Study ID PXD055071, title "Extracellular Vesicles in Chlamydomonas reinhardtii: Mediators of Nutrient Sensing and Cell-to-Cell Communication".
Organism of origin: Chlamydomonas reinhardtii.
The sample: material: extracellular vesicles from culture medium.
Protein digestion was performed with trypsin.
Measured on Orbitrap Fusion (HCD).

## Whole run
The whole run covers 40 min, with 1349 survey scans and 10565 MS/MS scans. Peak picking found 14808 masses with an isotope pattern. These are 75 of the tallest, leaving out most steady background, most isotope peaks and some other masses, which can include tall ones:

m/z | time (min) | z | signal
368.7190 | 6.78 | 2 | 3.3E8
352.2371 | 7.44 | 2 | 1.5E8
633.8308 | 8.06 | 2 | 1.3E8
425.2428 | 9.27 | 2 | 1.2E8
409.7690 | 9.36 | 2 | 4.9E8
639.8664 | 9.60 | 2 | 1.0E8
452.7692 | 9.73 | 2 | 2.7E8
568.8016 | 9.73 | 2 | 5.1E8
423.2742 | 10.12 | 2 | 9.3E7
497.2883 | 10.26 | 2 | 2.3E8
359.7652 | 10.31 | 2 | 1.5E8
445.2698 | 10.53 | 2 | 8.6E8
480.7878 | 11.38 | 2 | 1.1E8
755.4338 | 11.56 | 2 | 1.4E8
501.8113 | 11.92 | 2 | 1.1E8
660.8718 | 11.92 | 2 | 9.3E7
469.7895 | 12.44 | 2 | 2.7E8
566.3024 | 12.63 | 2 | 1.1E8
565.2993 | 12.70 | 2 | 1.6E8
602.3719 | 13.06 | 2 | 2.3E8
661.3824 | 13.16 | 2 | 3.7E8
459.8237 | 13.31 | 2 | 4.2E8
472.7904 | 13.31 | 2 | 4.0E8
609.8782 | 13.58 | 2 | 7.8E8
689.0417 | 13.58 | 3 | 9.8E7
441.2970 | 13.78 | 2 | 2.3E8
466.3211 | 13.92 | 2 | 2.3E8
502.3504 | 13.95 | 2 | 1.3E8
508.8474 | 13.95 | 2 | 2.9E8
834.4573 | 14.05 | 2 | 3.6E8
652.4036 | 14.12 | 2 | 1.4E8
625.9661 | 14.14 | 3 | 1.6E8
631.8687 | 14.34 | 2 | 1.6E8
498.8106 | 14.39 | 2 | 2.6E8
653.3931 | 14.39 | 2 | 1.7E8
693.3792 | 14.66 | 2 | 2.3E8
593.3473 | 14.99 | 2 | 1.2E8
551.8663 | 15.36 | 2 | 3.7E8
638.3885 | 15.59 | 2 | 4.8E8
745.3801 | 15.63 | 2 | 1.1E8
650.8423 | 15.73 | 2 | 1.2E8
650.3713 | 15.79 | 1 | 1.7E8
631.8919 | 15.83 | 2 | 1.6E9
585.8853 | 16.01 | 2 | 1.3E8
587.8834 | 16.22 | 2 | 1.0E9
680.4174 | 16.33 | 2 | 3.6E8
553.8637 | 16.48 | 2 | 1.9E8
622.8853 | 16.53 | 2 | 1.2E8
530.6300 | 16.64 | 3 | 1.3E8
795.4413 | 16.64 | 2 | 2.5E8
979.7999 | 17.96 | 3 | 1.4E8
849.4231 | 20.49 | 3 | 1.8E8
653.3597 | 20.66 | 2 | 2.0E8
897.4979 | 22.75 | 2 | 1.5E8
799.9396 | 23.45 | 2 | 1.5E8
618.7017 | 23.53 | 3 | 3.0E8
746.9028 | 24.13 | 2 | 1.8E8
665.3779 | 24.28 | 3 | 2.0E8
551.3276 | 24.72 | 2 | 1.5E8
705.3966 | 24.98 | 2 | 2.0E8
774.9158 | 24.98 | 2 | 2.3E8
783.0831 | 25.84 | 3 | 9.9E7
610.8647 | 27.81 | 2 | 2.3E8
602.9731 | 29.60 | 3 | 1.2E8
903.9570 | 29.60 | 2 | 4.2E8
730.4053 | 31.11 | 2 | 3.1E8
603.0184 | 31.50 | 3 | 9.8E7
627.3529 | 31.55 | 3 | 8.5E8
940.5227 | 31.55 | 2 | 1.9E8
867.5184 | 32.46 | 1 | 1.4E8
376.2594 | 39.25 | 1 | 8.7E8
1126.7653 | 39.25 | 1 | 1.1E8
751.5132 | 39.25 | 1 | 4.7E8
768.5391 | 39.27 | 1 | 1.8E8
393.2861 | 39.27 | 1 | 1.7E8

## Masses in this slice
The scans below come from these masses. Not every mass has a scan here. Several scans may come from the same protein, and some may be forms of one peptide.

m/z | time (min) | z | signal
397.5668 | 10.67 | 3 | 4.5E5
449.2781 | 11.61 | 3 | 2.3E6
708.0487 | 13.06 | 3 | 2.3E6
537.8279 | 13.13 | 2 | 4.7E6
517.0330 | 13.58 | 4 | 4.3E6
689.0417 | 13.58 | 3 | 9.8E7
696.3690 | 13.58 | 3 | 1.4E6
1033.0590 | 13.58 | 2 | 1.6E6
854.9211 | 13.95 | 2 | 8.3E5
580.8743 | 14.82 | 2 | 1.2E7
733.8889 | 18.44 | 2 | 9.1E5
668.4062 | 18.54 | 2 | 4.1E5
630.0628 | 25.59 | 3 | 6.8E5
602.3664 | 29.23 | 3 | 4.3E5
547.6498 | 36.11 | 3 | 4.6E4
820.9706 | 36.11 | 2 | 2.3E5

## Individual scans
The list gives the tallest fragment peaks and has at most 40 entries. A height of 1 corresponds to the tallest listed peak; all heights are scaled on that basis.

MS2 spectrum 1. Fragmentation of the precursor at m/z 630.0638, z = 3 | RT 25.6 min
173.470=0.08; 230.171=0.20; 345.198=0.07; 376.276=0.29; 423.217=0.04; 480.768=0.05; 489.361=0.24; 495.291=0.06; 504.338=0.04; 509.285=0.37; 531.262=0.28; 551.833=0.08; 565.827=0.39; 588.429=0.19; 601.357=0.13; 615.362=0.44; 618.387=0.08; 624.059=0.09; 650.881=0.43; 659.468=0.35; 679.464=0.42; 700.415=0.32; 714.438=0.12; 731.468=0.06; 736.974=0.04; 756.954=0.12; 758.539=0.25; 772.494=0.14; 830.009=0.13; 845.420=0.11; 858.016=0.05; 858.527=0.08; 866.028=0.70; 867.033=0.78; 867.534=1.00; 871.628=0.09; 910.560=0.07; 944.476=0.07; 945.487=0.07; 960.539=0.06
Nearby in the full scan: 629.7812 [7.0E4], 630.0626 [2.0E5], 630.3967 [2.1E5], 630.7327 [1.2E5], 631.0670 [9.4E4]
Peak identities: 376.276 -> y1, 489.361 -> y2, 588.429 -> y3, 659.468 -> y4, 758.539 -> y5, 679.464 -> y8++, 736.974 -> y9++, 772.494 -> y10++, 345.198 -> b1, 531.262 -> b3, 509.285 -> b5++, 565.827 -> b6++, 615.362 -> b7++, 650.881 -> b8++, 700.415 -> b9++, 756.954 -> b10++, 624.059 -> parent-H2O+++, 230.171 -> whole tag
Best hit: [TMT6plex]-DADK[TMT6plex]EIVAVIK[TMT6plex]
Confidence: 0.99
Source protein: isoleucine--tRNA ligase (CHLRE_16g651750v5, A8J9F3)

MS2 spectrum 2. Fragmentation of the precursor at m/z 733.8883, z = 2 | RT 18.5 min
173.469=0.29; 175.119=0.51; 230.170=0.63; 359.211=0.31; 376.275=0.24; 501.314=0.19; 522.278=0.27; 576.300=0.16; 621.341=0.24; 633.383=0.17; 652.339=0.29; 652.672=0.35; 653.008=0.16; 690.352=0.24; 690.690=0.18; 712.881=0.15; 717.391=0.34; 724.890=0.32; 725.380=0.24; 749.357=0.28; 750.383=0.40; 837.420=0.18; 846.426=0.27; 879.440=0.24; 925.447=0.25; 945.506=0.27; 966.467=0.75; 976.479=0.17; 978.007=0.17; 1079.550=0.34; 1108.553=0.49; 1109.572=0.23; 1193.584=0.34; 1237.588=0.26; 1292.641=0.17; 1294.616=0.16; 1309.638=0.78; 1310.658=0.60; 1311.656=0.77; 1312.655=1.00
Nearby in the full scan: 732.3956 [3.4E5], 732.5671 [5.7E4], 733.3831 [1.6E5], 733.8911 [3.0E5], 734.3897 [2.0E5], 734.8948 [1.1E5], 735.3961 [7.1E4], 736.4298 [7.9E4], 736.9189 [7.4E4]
Peak identities: 175.119 -> y1, 501.314 -> y4, 717.391 -> y6, 846.426 -> y7, 945.506 -> y8, 1108.553 -> y9, 359.211 -> b1, 522.278 -> b2, 621.341 -> b3, 750.383 -> b4, 837.420 -> b5, 966.467 -> b6, 1079.550 -> b7, 1193.584 -> b8, 1292.641 -> b9, 724.890 -> parent-H2O++, 725.380 -> parent-NH3++, 230.170 -> whole tag
Best hit: [TMT6plex]-EYVESELNVR
Confidence: 0.99
Source protein: isoleucine--tRNA ligase (CHLRE_16g651750v5, A8J9F3)

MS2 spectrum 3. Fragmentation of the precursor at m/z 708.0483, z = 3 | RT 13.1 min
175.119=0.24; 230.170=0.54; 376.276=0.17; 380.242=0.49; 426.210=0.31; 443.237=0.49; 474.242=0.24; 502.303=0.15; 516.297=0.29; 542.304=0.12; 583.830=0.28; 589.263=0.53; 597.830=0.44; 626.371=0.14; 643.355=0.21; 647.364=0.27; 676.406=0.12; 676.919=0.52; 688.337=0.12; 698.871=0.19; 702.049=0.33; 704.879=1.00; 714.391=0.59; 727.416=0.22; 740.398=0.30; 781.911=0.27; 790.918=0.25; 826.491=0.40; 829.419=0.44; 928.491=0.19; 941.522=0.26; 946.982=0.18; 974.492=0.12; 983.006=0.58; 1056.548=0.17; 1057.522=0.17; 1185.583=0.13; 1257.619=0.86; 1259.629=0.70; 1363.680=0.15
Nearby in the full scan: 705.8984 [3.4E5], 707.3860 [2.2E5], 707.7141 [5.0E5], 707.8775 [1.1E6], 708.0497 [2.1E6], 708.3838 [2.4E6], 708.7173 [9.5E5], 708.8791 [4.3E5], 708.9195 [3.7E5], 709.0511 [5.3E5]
Peak identities: 175.119 -> y1, 443.237 -> y4, 542.304 -> y5, 643.355 -> y6, 714.391 -> y7, 829.419 -> y8, 928.491 -> y9, 380.242 -> b2++, 516.297 -> b6++, 597.830 -> b7++, 647.364 -> b8++, 704.879 -> b9++, 740.398 -> b10++, 790.918 -> b11++, 426.210 -> y4-NH3, 781.911 -> b11-H2O++, 702.049 -> parent-H2O+++, 230.170 -> whole tag
Best hit: [TMT6plex]-K[TMT6plex]D[Carbamidomethyl]AGGSYVDATVPGNR
Confidence: 0.90
Source protein: Pherophorin domain-containing protein (CHLRE_11g468359v5, A0A2K3D849)

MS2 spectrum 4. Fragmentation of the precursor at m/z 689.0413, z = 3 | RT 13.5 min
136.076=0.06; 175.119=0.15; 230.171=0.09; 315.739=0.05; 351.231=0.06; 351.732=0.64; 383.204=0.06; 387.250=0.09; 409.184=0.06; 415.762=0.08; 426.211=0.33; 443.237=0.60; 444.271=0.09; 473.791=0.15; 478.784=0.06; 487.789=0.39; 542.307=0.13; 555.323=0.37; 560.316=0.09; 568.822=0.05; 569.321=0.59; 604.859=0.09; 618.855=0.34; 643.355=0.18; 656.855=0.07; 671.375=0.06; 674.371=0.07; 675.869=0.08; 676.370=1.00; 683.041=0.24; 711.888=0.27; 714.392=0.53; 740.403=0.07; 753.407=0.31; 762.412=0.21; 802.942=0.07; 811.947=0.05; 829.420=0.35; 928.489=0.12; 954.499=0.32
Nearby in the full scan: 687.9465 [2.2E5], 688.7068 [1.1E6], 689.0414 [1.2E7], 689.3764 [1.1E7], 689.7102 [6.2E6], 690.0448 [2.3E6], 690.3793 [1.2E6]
Compared with scan 3, this peptide measures about 57.02 Da lighter. The peaks in common include scan 3's y1, y4, y5, y6, y7, y8 and y9. Moved by the same mass, divided by the ion's charge: that scan's b2++ to 351.732, b6++ to 487.789, b7++ to 569.321, b8++ to 618.855, b9++ to 676.370.
Peak identities: 175.119 -> y1, 443.237 -> y4, 542.307 -> y5, 643.355 -> y6, 714.392 -> y7, 829.420 -> y8, 928.489 -> y9, 351.732 -> b2++, 387.250 -> b3++, 415.762 -> b4++, 444.271 -> b5++, 487.789 -> b6++, 569.321 -> b7++, 618.855 -> b8++, 676.370 -> b9++, 711.888 -> b10++, 762.412 -> b11++, 811.947 -> b12++, 426.211 -> y4-NH3, 478.784 -> b6-H2O++, 560.316 -> b7-H2O++, 753.407 -> b11-H2O++, 802.942 -> b12-H2O++, 683.041 -> parent-H2O+++, 136.076 -> immonium Y, 230.171 -> whole tag
Best hit: [TMT6plex]-K[TMT6plex]DAGGSYVDATVPGNR
Confidence: 0.99
Source protein: Pherophorin domain-containing protein (CHLRE_11g468359v5, A0A2K3D849)

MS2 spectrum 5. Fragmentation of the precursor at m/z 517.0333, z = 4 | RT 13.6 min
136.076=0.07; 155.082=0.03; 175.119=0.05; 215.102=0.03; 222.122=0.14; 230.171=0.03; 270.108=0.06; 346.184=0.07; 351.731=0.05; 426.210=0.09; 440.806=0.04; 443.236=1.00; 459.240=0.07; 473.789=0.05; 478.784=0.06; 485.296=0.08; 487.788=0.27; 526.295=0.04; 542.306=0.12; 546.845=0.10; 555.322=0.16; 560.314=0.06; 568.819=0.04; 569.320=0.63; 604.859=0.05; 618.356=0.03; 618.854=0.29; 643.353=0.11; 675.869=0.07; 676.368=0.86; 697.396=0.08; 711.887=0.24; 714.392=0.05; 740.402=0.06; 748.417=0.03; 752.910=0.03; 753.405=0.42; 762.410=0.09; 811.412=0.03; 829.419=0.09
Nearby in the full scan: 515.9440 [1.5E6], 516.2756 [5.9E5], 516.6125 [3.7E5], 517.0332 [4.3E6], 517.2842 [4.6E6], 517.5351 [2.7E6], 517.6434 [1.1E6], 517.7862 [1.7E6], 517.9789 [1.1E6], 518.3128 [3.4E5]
Same neutral mass as scan 4, at another charge and at about the same time. Shared peaks include scan 4's b10++, b11++, y1, y4, y5, y6, y7 and y8.
Peak identities: 175.119 -> y1, 346.184 -> y3, 443.236 -> y4, 222.122 -> y4++, 542.306 -> y5, 643.353 -> y6, 714.392 -> y7, 829.419 -> y8, 351.731 -> b2++, 487.788 -> b6++, 569.320 -> b7++, 618.854 -> b8++, 676.368 -> b9++, 711.887 -> b10++, 762.410 -> b11++, 426.210 -> y4-NH3, 811.412 -> y8-H2O, 478.784 -> b6-H2O++, 560.314 -> b7-H2O++, 753.405 -> b11-H2O++, 155.082 -> int(PG), 215.102 -> int(VD), 136.076 -> immonium Y, 230.171 -> whole tag
Best hit: [TMT6plex]-K[TMT6plex]DAGGSYVDATVPGNR
Confidence: 0.99
Source protein: Pherophorin domain-containing protein (CHLRE_11g468359v5, A0A2K3D849)

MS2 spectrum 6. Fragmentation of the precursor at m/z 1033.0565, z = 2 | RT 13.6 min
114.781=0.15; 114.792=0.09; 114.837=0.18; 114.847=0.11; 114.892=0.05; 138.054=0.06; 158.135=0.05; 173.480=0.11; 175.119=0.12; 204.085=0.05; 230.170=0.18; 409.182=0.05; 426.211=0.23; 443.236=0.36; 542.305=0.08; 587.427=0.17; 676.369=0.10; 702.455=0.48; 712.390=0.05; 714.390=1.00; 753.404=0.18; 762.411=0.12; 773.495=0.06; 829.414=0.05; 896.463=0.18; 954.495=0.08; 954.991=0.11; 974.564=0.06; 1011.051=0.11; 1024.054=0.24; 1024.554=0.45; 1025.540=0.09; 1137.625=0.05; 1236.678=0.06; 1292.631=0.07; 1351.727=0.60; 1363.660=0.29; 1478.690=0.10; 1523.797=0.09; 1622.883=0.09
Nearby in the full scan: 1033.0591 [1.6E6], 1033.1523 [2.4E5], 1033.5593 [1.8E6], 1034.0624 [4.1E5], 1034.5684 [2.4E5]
Same neutral mass as scan 4, in a different charge state and at about the same time. Shared peaks include that scan's b9++, b11++, y1, y4, y5, y7 and y8.
Peak identities: 175.119 -> y1, 443.236 -> y4, 542.305 -> y5, 714.390 -> y7, 829.414 -> y8, 1292.631 -> y13, 1363.660 -> y14, 1478.690 -> y15, 587.427 -> b1, 702.455 -> b2, 773.495 -> b3, 974.564 -> b6, 1137.625 -> b7, 1351.727 -> b9, 676.369 -> b9++, 1523.797 -> b11, 762.411 -> b11++, 1622.883 -> b12, 426.211 -> y4-NH3, 753.404 -> b11-H2O++, 1024.054 -> parent-H2O++, 1024.554 -> parent-NH3++, 230.170 -> whole tag
Best hit: [TMT6plex]-K[TMT6plex]DAGGSYVDATVPGNR
Confidence: 0.99
Source protein: Pherophorin domain-containing protein (CHLRE_11g468359v5, A0A2K3D849)

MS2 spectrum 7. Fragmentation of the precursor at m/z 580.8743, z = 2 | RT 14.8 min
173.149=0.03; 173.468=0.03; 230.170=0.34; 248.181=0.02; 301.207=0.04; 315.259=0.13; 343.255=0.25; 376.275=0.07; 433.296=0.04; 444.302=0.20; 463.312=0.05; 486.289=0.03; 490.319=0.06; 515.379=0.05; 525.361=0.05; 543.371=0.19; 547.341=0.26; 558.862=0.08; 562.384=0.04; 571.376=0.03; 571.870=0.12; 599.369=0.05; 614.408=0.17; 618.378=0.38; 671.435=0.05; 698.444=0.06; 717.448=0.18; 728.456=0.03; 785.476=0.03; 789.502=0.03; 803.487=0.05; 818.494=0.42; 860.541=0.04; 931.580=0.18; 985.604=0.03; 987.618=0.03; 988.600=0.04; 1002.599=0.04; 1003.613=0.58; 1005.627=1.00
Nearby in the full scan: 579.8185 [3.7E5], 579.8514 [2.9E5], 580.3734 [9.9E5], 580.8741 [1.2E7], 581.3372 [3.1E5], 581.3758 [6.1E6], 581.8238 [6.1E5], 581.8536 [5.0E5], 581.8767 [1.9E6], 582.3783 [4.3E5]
Peak identities: 376.275 -> y1, 433.296 -> y2, 490.319 -> y3, 547.341 -> y4, 618.378 -> y5, 717.448 -> y6, 818.494 -> y7, 343.255 -> b1, 444.302 -> b2, 543.371 -> b3, 614.408 -> b4, 671.435 -> b5, 728.456 -> b6, 785.476 -> b7, 525.361 -> b3-H2O, 315.259 -> a1, 515.379 -> a3, 571.870 -> parent-H2O++, 230.170 -> whole tag
Best hit: [TMT6plex]-LTVAGGGK[TMT6plex]
Confidence: 0.99
Source protein: EF-hand domain-containing protein (CHLRE_17g718900v5, A0A2K3CQ62)

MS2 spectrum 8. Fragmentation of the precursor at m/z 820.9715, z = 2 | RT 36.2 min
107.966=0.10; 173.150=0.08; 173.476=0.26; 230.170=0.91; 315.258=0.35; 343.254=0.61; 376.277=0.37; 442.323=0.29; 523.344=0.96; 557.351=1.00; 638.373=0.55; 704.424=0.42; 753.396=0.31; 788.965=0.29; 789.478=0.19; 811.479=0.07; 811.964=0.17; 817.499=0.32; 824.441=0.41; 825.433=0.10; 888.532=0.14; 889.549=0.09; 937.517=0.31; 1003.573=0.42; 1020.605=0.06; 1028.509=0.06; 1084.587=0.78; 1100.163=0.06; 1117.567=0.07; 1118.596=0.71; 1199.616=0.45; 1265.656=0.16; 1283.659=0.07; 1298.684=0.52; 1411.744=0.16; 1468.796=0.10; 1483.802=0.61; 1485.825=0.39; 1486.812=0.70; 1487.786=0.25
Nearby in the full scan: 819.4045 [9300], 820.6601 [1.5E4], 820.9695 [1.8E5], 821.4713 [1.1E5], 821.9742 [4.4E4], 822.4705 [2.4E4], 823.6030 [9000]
Peak identities: 376.277 -> y1, 523.344 -> y2, 638.373 -> y3, 753.396 -> y4, 824.441 -> y5, 937.517 -> y6, 1084.587 -> y7, 1199.616 -> y8, 1298.684 -> y9, 343.254 -> b1, 442.323 -> b2, 557.351 -> b3, 704.424 -> b4, 817.499 -> b5, 888.532 -> b6, 1003.573 -> b7, 1118.596 -> b8, 1265.656 -> b9, 315.258 -> a1, 811.964 -> parent-H2O++, 230.170 -> whole tag
Best hit: [TMT6plex]-IVDFLADDFK[TMT6plex]
Confidence: 0.99
Source protein: Uncharacterized protein (CHLRE_06g250100v5, A8HYV3)

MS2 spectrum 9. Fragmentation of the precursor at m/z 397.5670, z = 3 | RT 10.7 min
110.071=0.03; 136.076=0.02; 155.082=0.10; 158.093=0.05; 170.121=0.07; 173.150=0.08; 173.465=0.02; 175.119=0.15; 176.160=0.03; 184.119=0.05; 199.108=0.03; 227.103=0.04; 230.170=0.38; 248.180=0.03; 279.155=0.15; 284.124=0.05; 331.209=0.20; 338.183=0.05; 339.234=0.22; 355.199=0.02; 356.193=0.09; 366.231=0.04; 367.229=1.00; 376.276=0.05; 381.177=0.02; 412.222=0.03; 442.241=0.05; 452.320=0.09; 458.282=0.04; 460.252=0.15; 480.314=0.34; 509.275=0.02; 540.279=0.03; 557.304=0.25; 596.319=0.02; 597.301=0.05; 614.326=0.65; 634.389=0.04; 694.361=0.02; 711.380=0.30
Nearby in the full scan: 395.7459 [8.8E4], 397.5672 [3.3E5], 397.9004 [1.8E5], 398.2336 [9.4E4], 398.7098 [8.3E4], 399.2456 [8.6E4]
Peak identities: 175.119 -> y1, 331.209 -> y3, 460.252 -> y4, 557.304 -> y5, 279.155 -> y5++, 614.326 -> y6, 711.380 -> y7, 356.193 -> y7++, 367.229 -> b1, 184.119 -> b1++, 480.314 -> b2, 634.389 -> b4, 158.093 -> y1-NH3, 442.241 -> y4-H2O, 540.279 -> y5-NH3, 596.319 -> y6-H2O, 597.301 -> y6-NH3, 339.234 -> a1, 452.320 -> a2, 155.082 -> int(PG), 199.108 -> int(PE-CO), 227.103 -> int(PE), 284.124 -> int(GPE), 381.177 -> int(PGPE), 110.071 -> immonium H, 230.170 -> whole tag
Best hit: [TMT6plex]-HIPGPEGVR
Confidence: 0.99
Source protein: NAD-dependent epimerase/dehydratase domain-containing protein (CHLRE_01g019250v5, A8HPS2)

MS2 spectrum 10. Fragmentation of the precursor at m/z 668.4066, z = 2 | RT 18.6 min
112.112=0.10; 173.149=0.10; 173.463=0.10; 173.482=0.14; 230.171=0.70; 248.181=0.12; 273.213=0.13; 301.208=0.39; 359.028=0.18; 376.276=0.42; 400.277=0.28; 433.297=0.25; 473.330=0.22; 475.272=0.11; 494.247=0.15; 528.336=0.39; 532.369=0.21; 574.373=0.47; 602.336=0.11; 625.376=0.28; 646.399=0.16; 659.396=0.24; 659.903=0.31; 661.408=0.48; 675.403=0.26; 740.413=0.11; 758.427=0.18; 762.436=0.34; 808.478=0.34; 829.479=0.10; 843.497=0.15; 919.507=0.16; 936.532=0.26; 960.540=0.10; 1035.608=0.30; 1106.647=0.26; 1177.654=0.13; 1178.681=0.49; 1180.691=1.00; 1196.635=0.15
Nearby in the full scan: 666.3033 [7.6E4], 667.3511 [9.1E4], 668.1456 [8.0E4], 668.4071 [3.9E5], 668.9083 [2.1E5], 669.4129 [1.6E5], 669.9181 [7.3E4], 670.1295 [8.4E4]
Peak identities: 376.276 -> y1, 574.373 -> y3, 661.408 -> y4, 808.478 -> y5, 936.532 -> y6, 1035.608 -> y7, 301.208 -> b1, 400.277 -> b2, 528.336 -> b3, 675.403 -> b4, 762.436 -> b5, 960.540 -> b7, 919.507 -> y6-NH3, 273.213 -> a1, 659.396 -> parent-H2O++, 230.171 -> whole tag, 659.903 -> parent-H2O++ M+1
Best hit: [TMT6plex]-AVQFSPTK[TMT6plex]
Confidence: 0.95
Source protein: Uncharacterized protein (CHLRE_06g289000v5, A0A2K3DQ51)

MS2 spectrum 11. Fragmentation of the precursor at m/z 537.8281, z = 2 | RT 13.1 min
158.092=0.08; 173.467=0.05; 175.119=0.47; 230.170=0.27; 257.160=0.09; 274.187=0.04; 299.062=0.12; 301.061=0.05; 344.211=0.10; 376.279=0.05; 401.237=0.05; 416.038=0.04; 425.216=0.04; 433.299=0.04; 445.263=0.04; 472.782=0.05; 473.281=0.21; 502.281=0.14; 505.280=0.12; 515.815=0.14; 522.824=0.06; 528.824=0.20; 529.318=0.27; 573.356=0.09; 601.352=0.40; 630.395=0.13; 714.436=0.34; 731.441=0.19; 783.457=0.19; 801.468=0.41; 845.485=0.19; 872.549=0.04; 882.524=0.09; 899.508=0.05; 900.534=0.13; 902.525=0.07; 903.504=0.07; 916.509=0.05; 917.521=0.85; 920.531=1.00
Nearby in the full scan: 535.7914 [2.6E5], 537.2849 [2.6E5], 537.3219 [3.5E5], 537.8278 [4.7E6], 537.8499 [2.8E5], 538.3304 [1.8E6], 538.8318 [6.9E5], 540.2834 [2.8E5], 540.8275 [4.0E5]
Peak identities: 175.119 -> y1, 274.187 -> y2, 630.395 -> y6, 731.441 -> y7, 344.211 -> b1, 445.263 -> b2, 502.281 -> b3, 601.352 -> b4, 714.436 -> b5, 801.468 -> b6, 900.534 -> b7, 158.092 -> y1-NH3, 257.160 -> y2-NH3, 783.457 -> b6-H2O, 882.524 -> b7-H2O, 573.356 -> a4, 528.824 -> parent-H2O++, 529.318 -> parent-NH3++, 230.170 -> whole tag
Best hit: [TMT6plex]-NTGVLSVR
Confidence: 0.99
Source protein: Pherophorin domain-containing protein (CHLRE_11g468359v5, A0A2K3D849)

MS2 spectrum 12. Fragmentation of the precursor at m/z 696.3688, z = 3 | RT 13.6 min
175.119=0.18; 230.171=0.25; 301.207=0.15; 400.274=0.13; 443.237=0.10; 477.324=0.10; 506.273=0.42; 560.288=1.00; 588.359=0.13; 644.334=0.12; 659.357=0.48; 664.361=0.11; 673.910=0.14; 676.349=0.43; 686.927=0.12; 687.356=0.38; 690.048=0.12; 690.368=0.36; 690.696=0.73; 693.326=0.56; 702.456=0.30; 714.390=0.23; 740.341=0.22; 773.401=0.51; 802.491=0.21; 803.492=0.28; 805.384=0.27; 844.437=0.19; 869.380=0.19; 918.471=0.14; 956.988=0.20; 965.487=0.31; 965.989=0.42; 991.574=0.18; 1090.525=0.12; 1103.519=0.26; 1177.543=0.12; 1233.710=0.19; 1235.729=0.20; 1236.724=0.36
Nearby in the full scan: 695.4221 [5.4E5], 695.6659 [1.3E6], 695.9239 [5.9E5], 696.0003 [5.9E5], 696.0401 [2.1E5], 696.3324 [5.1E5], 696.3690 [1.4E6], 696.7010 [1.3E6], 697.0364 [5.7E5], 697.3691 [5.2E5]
Peak identities: 175.119 -> y1, 443.237 -> y4, 714.390 -> y7, 693.326 -> y14++, 702.456 -> b2, 687.356 -> b9++, 773.401 -> b11++, 956.988 -> b15++, 690.368 -> parent-H2O+++, 690.696 -> parent-NH3+++, 230.171 -> whole tag
Best hit: [TMT6plex]-K[TMT6plex]DAGGSYVDATVPGNR with a sodium ion in place of a proton (+21.982 Da) (unlocalised)
Confidence: 0.40
Not ruled out: another sequence or form, 0.60
Source protein: Pherophorin domain-containing protein (CHLRE_11g468359v5, A0A2K3D849), if the peptide is right

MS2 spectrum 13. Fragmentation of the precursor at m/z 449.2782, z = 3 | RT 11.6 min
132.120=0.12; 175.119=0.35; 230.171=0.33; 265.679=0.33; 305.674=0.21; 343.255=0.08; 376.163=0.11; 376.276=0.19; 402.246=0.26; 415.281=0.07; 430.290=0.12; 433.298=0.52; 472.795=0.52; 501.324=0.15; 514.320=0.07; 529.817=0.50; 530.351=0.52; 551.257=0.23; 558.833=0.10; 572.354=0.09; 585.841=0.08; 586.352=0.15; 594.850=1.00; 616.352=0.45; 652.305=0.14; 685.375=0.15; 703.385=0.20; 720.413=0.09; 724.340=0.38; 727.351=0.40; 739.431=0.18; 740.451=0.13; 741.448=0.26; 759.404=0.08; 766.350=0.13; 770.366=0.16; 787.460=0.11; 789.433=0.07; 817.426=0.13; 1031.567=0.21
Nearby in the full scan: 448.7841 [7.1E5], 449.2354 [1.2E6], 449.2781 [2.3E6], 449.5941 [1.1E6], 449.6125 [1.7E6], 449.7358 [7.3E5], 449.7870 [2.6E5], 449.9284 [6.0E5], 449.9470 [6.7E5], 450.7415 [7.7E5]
Peak identities: 175.119 -> y1, 402.246 -> y3, 759.404 -> y6, 415.281 -> b3++, 472.795 -> b4++, 529.817 -> b5++, 230.171 -> whole tag
Best hit: [TMT6plex]-K[TMT6plex]LEDNIR
Confidence: 0.80
Not ruled out: another sequence or form, 0.20
Source protein: GOLD domain-containing protein (CHLRE_07g315900v5, A0A2K3DIN7), if the peptide is right

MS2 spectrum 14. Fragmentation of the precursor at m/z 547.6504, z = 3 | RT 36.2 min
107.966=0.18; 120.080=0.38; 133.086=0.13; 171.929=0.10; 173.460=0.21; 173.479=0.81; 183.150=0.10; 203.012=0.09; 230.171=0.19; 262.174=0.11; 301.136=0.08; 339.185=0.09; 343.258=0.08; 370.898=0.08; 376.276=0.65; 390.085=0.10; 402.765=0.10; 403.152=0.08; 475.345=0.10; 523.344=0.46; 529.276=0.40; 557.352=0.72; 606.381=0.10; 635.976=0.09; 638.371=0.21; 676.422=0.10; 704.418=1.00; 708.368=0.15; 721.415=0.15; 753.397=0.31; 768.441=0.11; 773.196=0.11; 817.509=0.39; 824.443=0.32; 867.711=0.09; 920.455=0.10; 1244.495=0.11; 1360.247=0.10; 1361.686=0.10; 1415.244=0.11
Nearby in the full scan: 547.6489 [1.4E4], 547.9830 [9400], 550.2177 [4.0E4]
The same neutral mass as scan 8, at another charge and at about the same time. Recurring here: scan 8's b3, b4, b5, y1, y2, y3, y4 and y5.
Peak identities: 376.276 -> y1, 523.344 -> y2, 262.174 -> y2++, 638.371 -> y3, 753.397 -> y4, 824.443 -> y5, 343.258 -> b1, 557.352 -> b3, 704.418 -> b4, 817.509 -> b5, 676.422 -> a4, 120.080 -> immonium F, 230.171 -> whole tag
Best hit: [TMT6plex]-IVDFLADDFK[TMT6plex]
Confidence: 0.99
Source protein: Uncharacterized protein (CHLRE_06g250100v5, A8HYV3)

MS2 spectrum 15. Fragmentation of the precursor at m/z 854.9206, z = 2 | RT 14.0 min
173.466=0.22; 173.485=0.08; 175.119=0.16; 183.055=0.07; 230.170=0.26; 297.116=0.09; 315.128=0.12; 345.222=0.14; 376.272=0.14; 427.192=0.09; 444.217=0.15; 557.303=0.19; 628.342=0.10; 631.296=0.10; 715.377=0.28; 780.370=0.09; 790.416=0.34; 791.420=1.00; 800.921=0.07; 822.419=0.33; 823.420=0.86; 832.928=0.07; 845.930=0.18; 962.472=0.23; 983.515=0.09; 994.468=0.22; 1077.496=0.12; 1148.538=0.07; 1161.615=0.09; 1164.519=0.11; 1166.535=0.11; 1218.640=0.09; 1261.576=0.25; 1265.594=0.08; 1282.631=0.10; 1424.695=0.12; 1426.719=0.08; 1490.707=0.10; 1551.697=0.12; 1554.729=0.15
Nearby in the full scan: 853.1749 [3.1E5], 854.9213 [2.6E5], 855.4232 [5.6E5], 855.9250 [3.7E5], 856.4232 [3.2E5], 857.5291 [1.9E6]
Peak identities: 175.119 -> y1, 444.217 -> y4, 715.377 -> y7, 780.370 -> b6, 994.468 -> b8, 1166.535 -> b10, 427.192 -> y4-NH3, 1148.538 -> b10-H2O, 845.930 -> parent-H2O++, 230.170 -> whole tag
Best hit: [TMT6plex]-DAGGSYVDATVPGN[Deamidated]R
Confidence: 0.75
Not ruled out: another sequence or form, 0.25
Source protein: Pherophorin domain-containing protein (CHLRE_11g468359v5, A0A2K3D849), if the peptide is right

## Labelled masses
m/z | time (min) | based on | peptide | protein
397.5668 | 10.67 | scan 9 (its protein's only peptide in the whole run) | [TMT6plex]-HIPGPEGVR | NAD-dependent epimerase/dehydratase domain-containing protein (A8HPS2) (rests on one peptide)
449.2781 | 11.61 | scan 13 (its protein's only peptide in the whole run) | [TMT6plex]-K[TMT6plex]LEDNIR (uncertain) | GOLD domain-containing protein (A0A2K3DIN7), if the peptide is right (rests on one peptide)
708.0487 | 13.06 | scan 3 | [TMT6plex]-K[TMT6plex]D[Carbamidomethyl]AGGSYVDATVPGNR | Pherophorin domain-containing protein (A0A2K3D849)
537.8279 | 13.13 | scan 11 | [TMT6plex]-NTGVLSVR | Pherophorin domain-containing protein (A0A2K3D849)
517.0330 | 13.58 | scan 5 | [TMT6plex]-K[TMT6plex]DAGGSYVDATVPGNR | Pherophorin domain-containing protein (A0A2K3D849)
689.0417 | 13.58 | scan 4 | [TMT6plex]-K[TMT6plex]DAGGSYVDATVPGNR | Pherophorin domain-containing protein (A0A2K3D849)
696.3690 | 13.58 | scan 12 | [TMT6plex]-K[TMT6plex]DAGGSYVDATVPGNR + a sodium ion in place of a proton (+21.982 Da) (site open) (only a guess) | Pherophorin domain-containing protein (A0A2K3D849), if the peptide is right
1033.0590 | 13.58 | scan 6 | [TMT6plex]-K[TMT6plex]DAGGSYVDATVPGNR | Pherophorin domain-containing protein (A0A2K3D849)
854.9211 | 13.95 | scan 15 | [TMT6plex]-DAGGSYVDATVPGN[Deamidated]R (uncertain) | Pherophorin domain-containing protein (A0A2K3D849), if the peptide is right
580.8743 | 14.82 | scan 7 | [TMT6plex]-LTVAGGGK[TMT6plex] | EF-hand domain-containing protein (A0A2K3CQ62)
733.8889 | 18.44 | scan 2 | [TMT6plex]-EYVESELNVR | isoleucine--tRNA ligase (A8J9F3)
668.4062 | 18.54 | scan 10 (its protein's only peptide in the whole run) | [TMT6plex]-AVQFSPTK[TMT6plex] | Uncharacterized protein (A0A2K3DQ51) (rests on one peptide)
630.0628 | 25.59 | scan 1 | [TMT6plex]-DADK[TMT6plex]EIVAVIK[TMT6plex] | isoleucine--tRNA ligase (A8J9F3)
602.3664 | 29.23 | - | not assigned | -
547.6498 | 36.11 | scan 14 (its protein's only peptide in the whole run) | [TMT6plex]-IVDFLADDFK[TMT6plex] | Uncharacterized protein (A8HYV3) (rests on one peptide)
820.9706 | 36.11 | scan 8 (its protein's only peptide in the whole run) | [TMT6plex]-IVDFLADDFK[TMT6plex] | Uncharacterized protein (A8HYV3) (rests on one peptide)

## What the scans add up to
- Scans 1 and 2: 2 peptides of isoleucine--tRNA ligase (CHLRE_16g651750v5, A8J9F3). These scans cover residues 395-405 and 889-898 of its 1177 residues.
- Scans 3, 4, 5, 6 and 11: 2 peptides of Pherophorin domain-containing protein (CHLRE_11g468359v5, A0A2K3D849). These scans cover residues 137-144 and 629-644 of its 704 residues. Scans 12 and 15 may belong here too.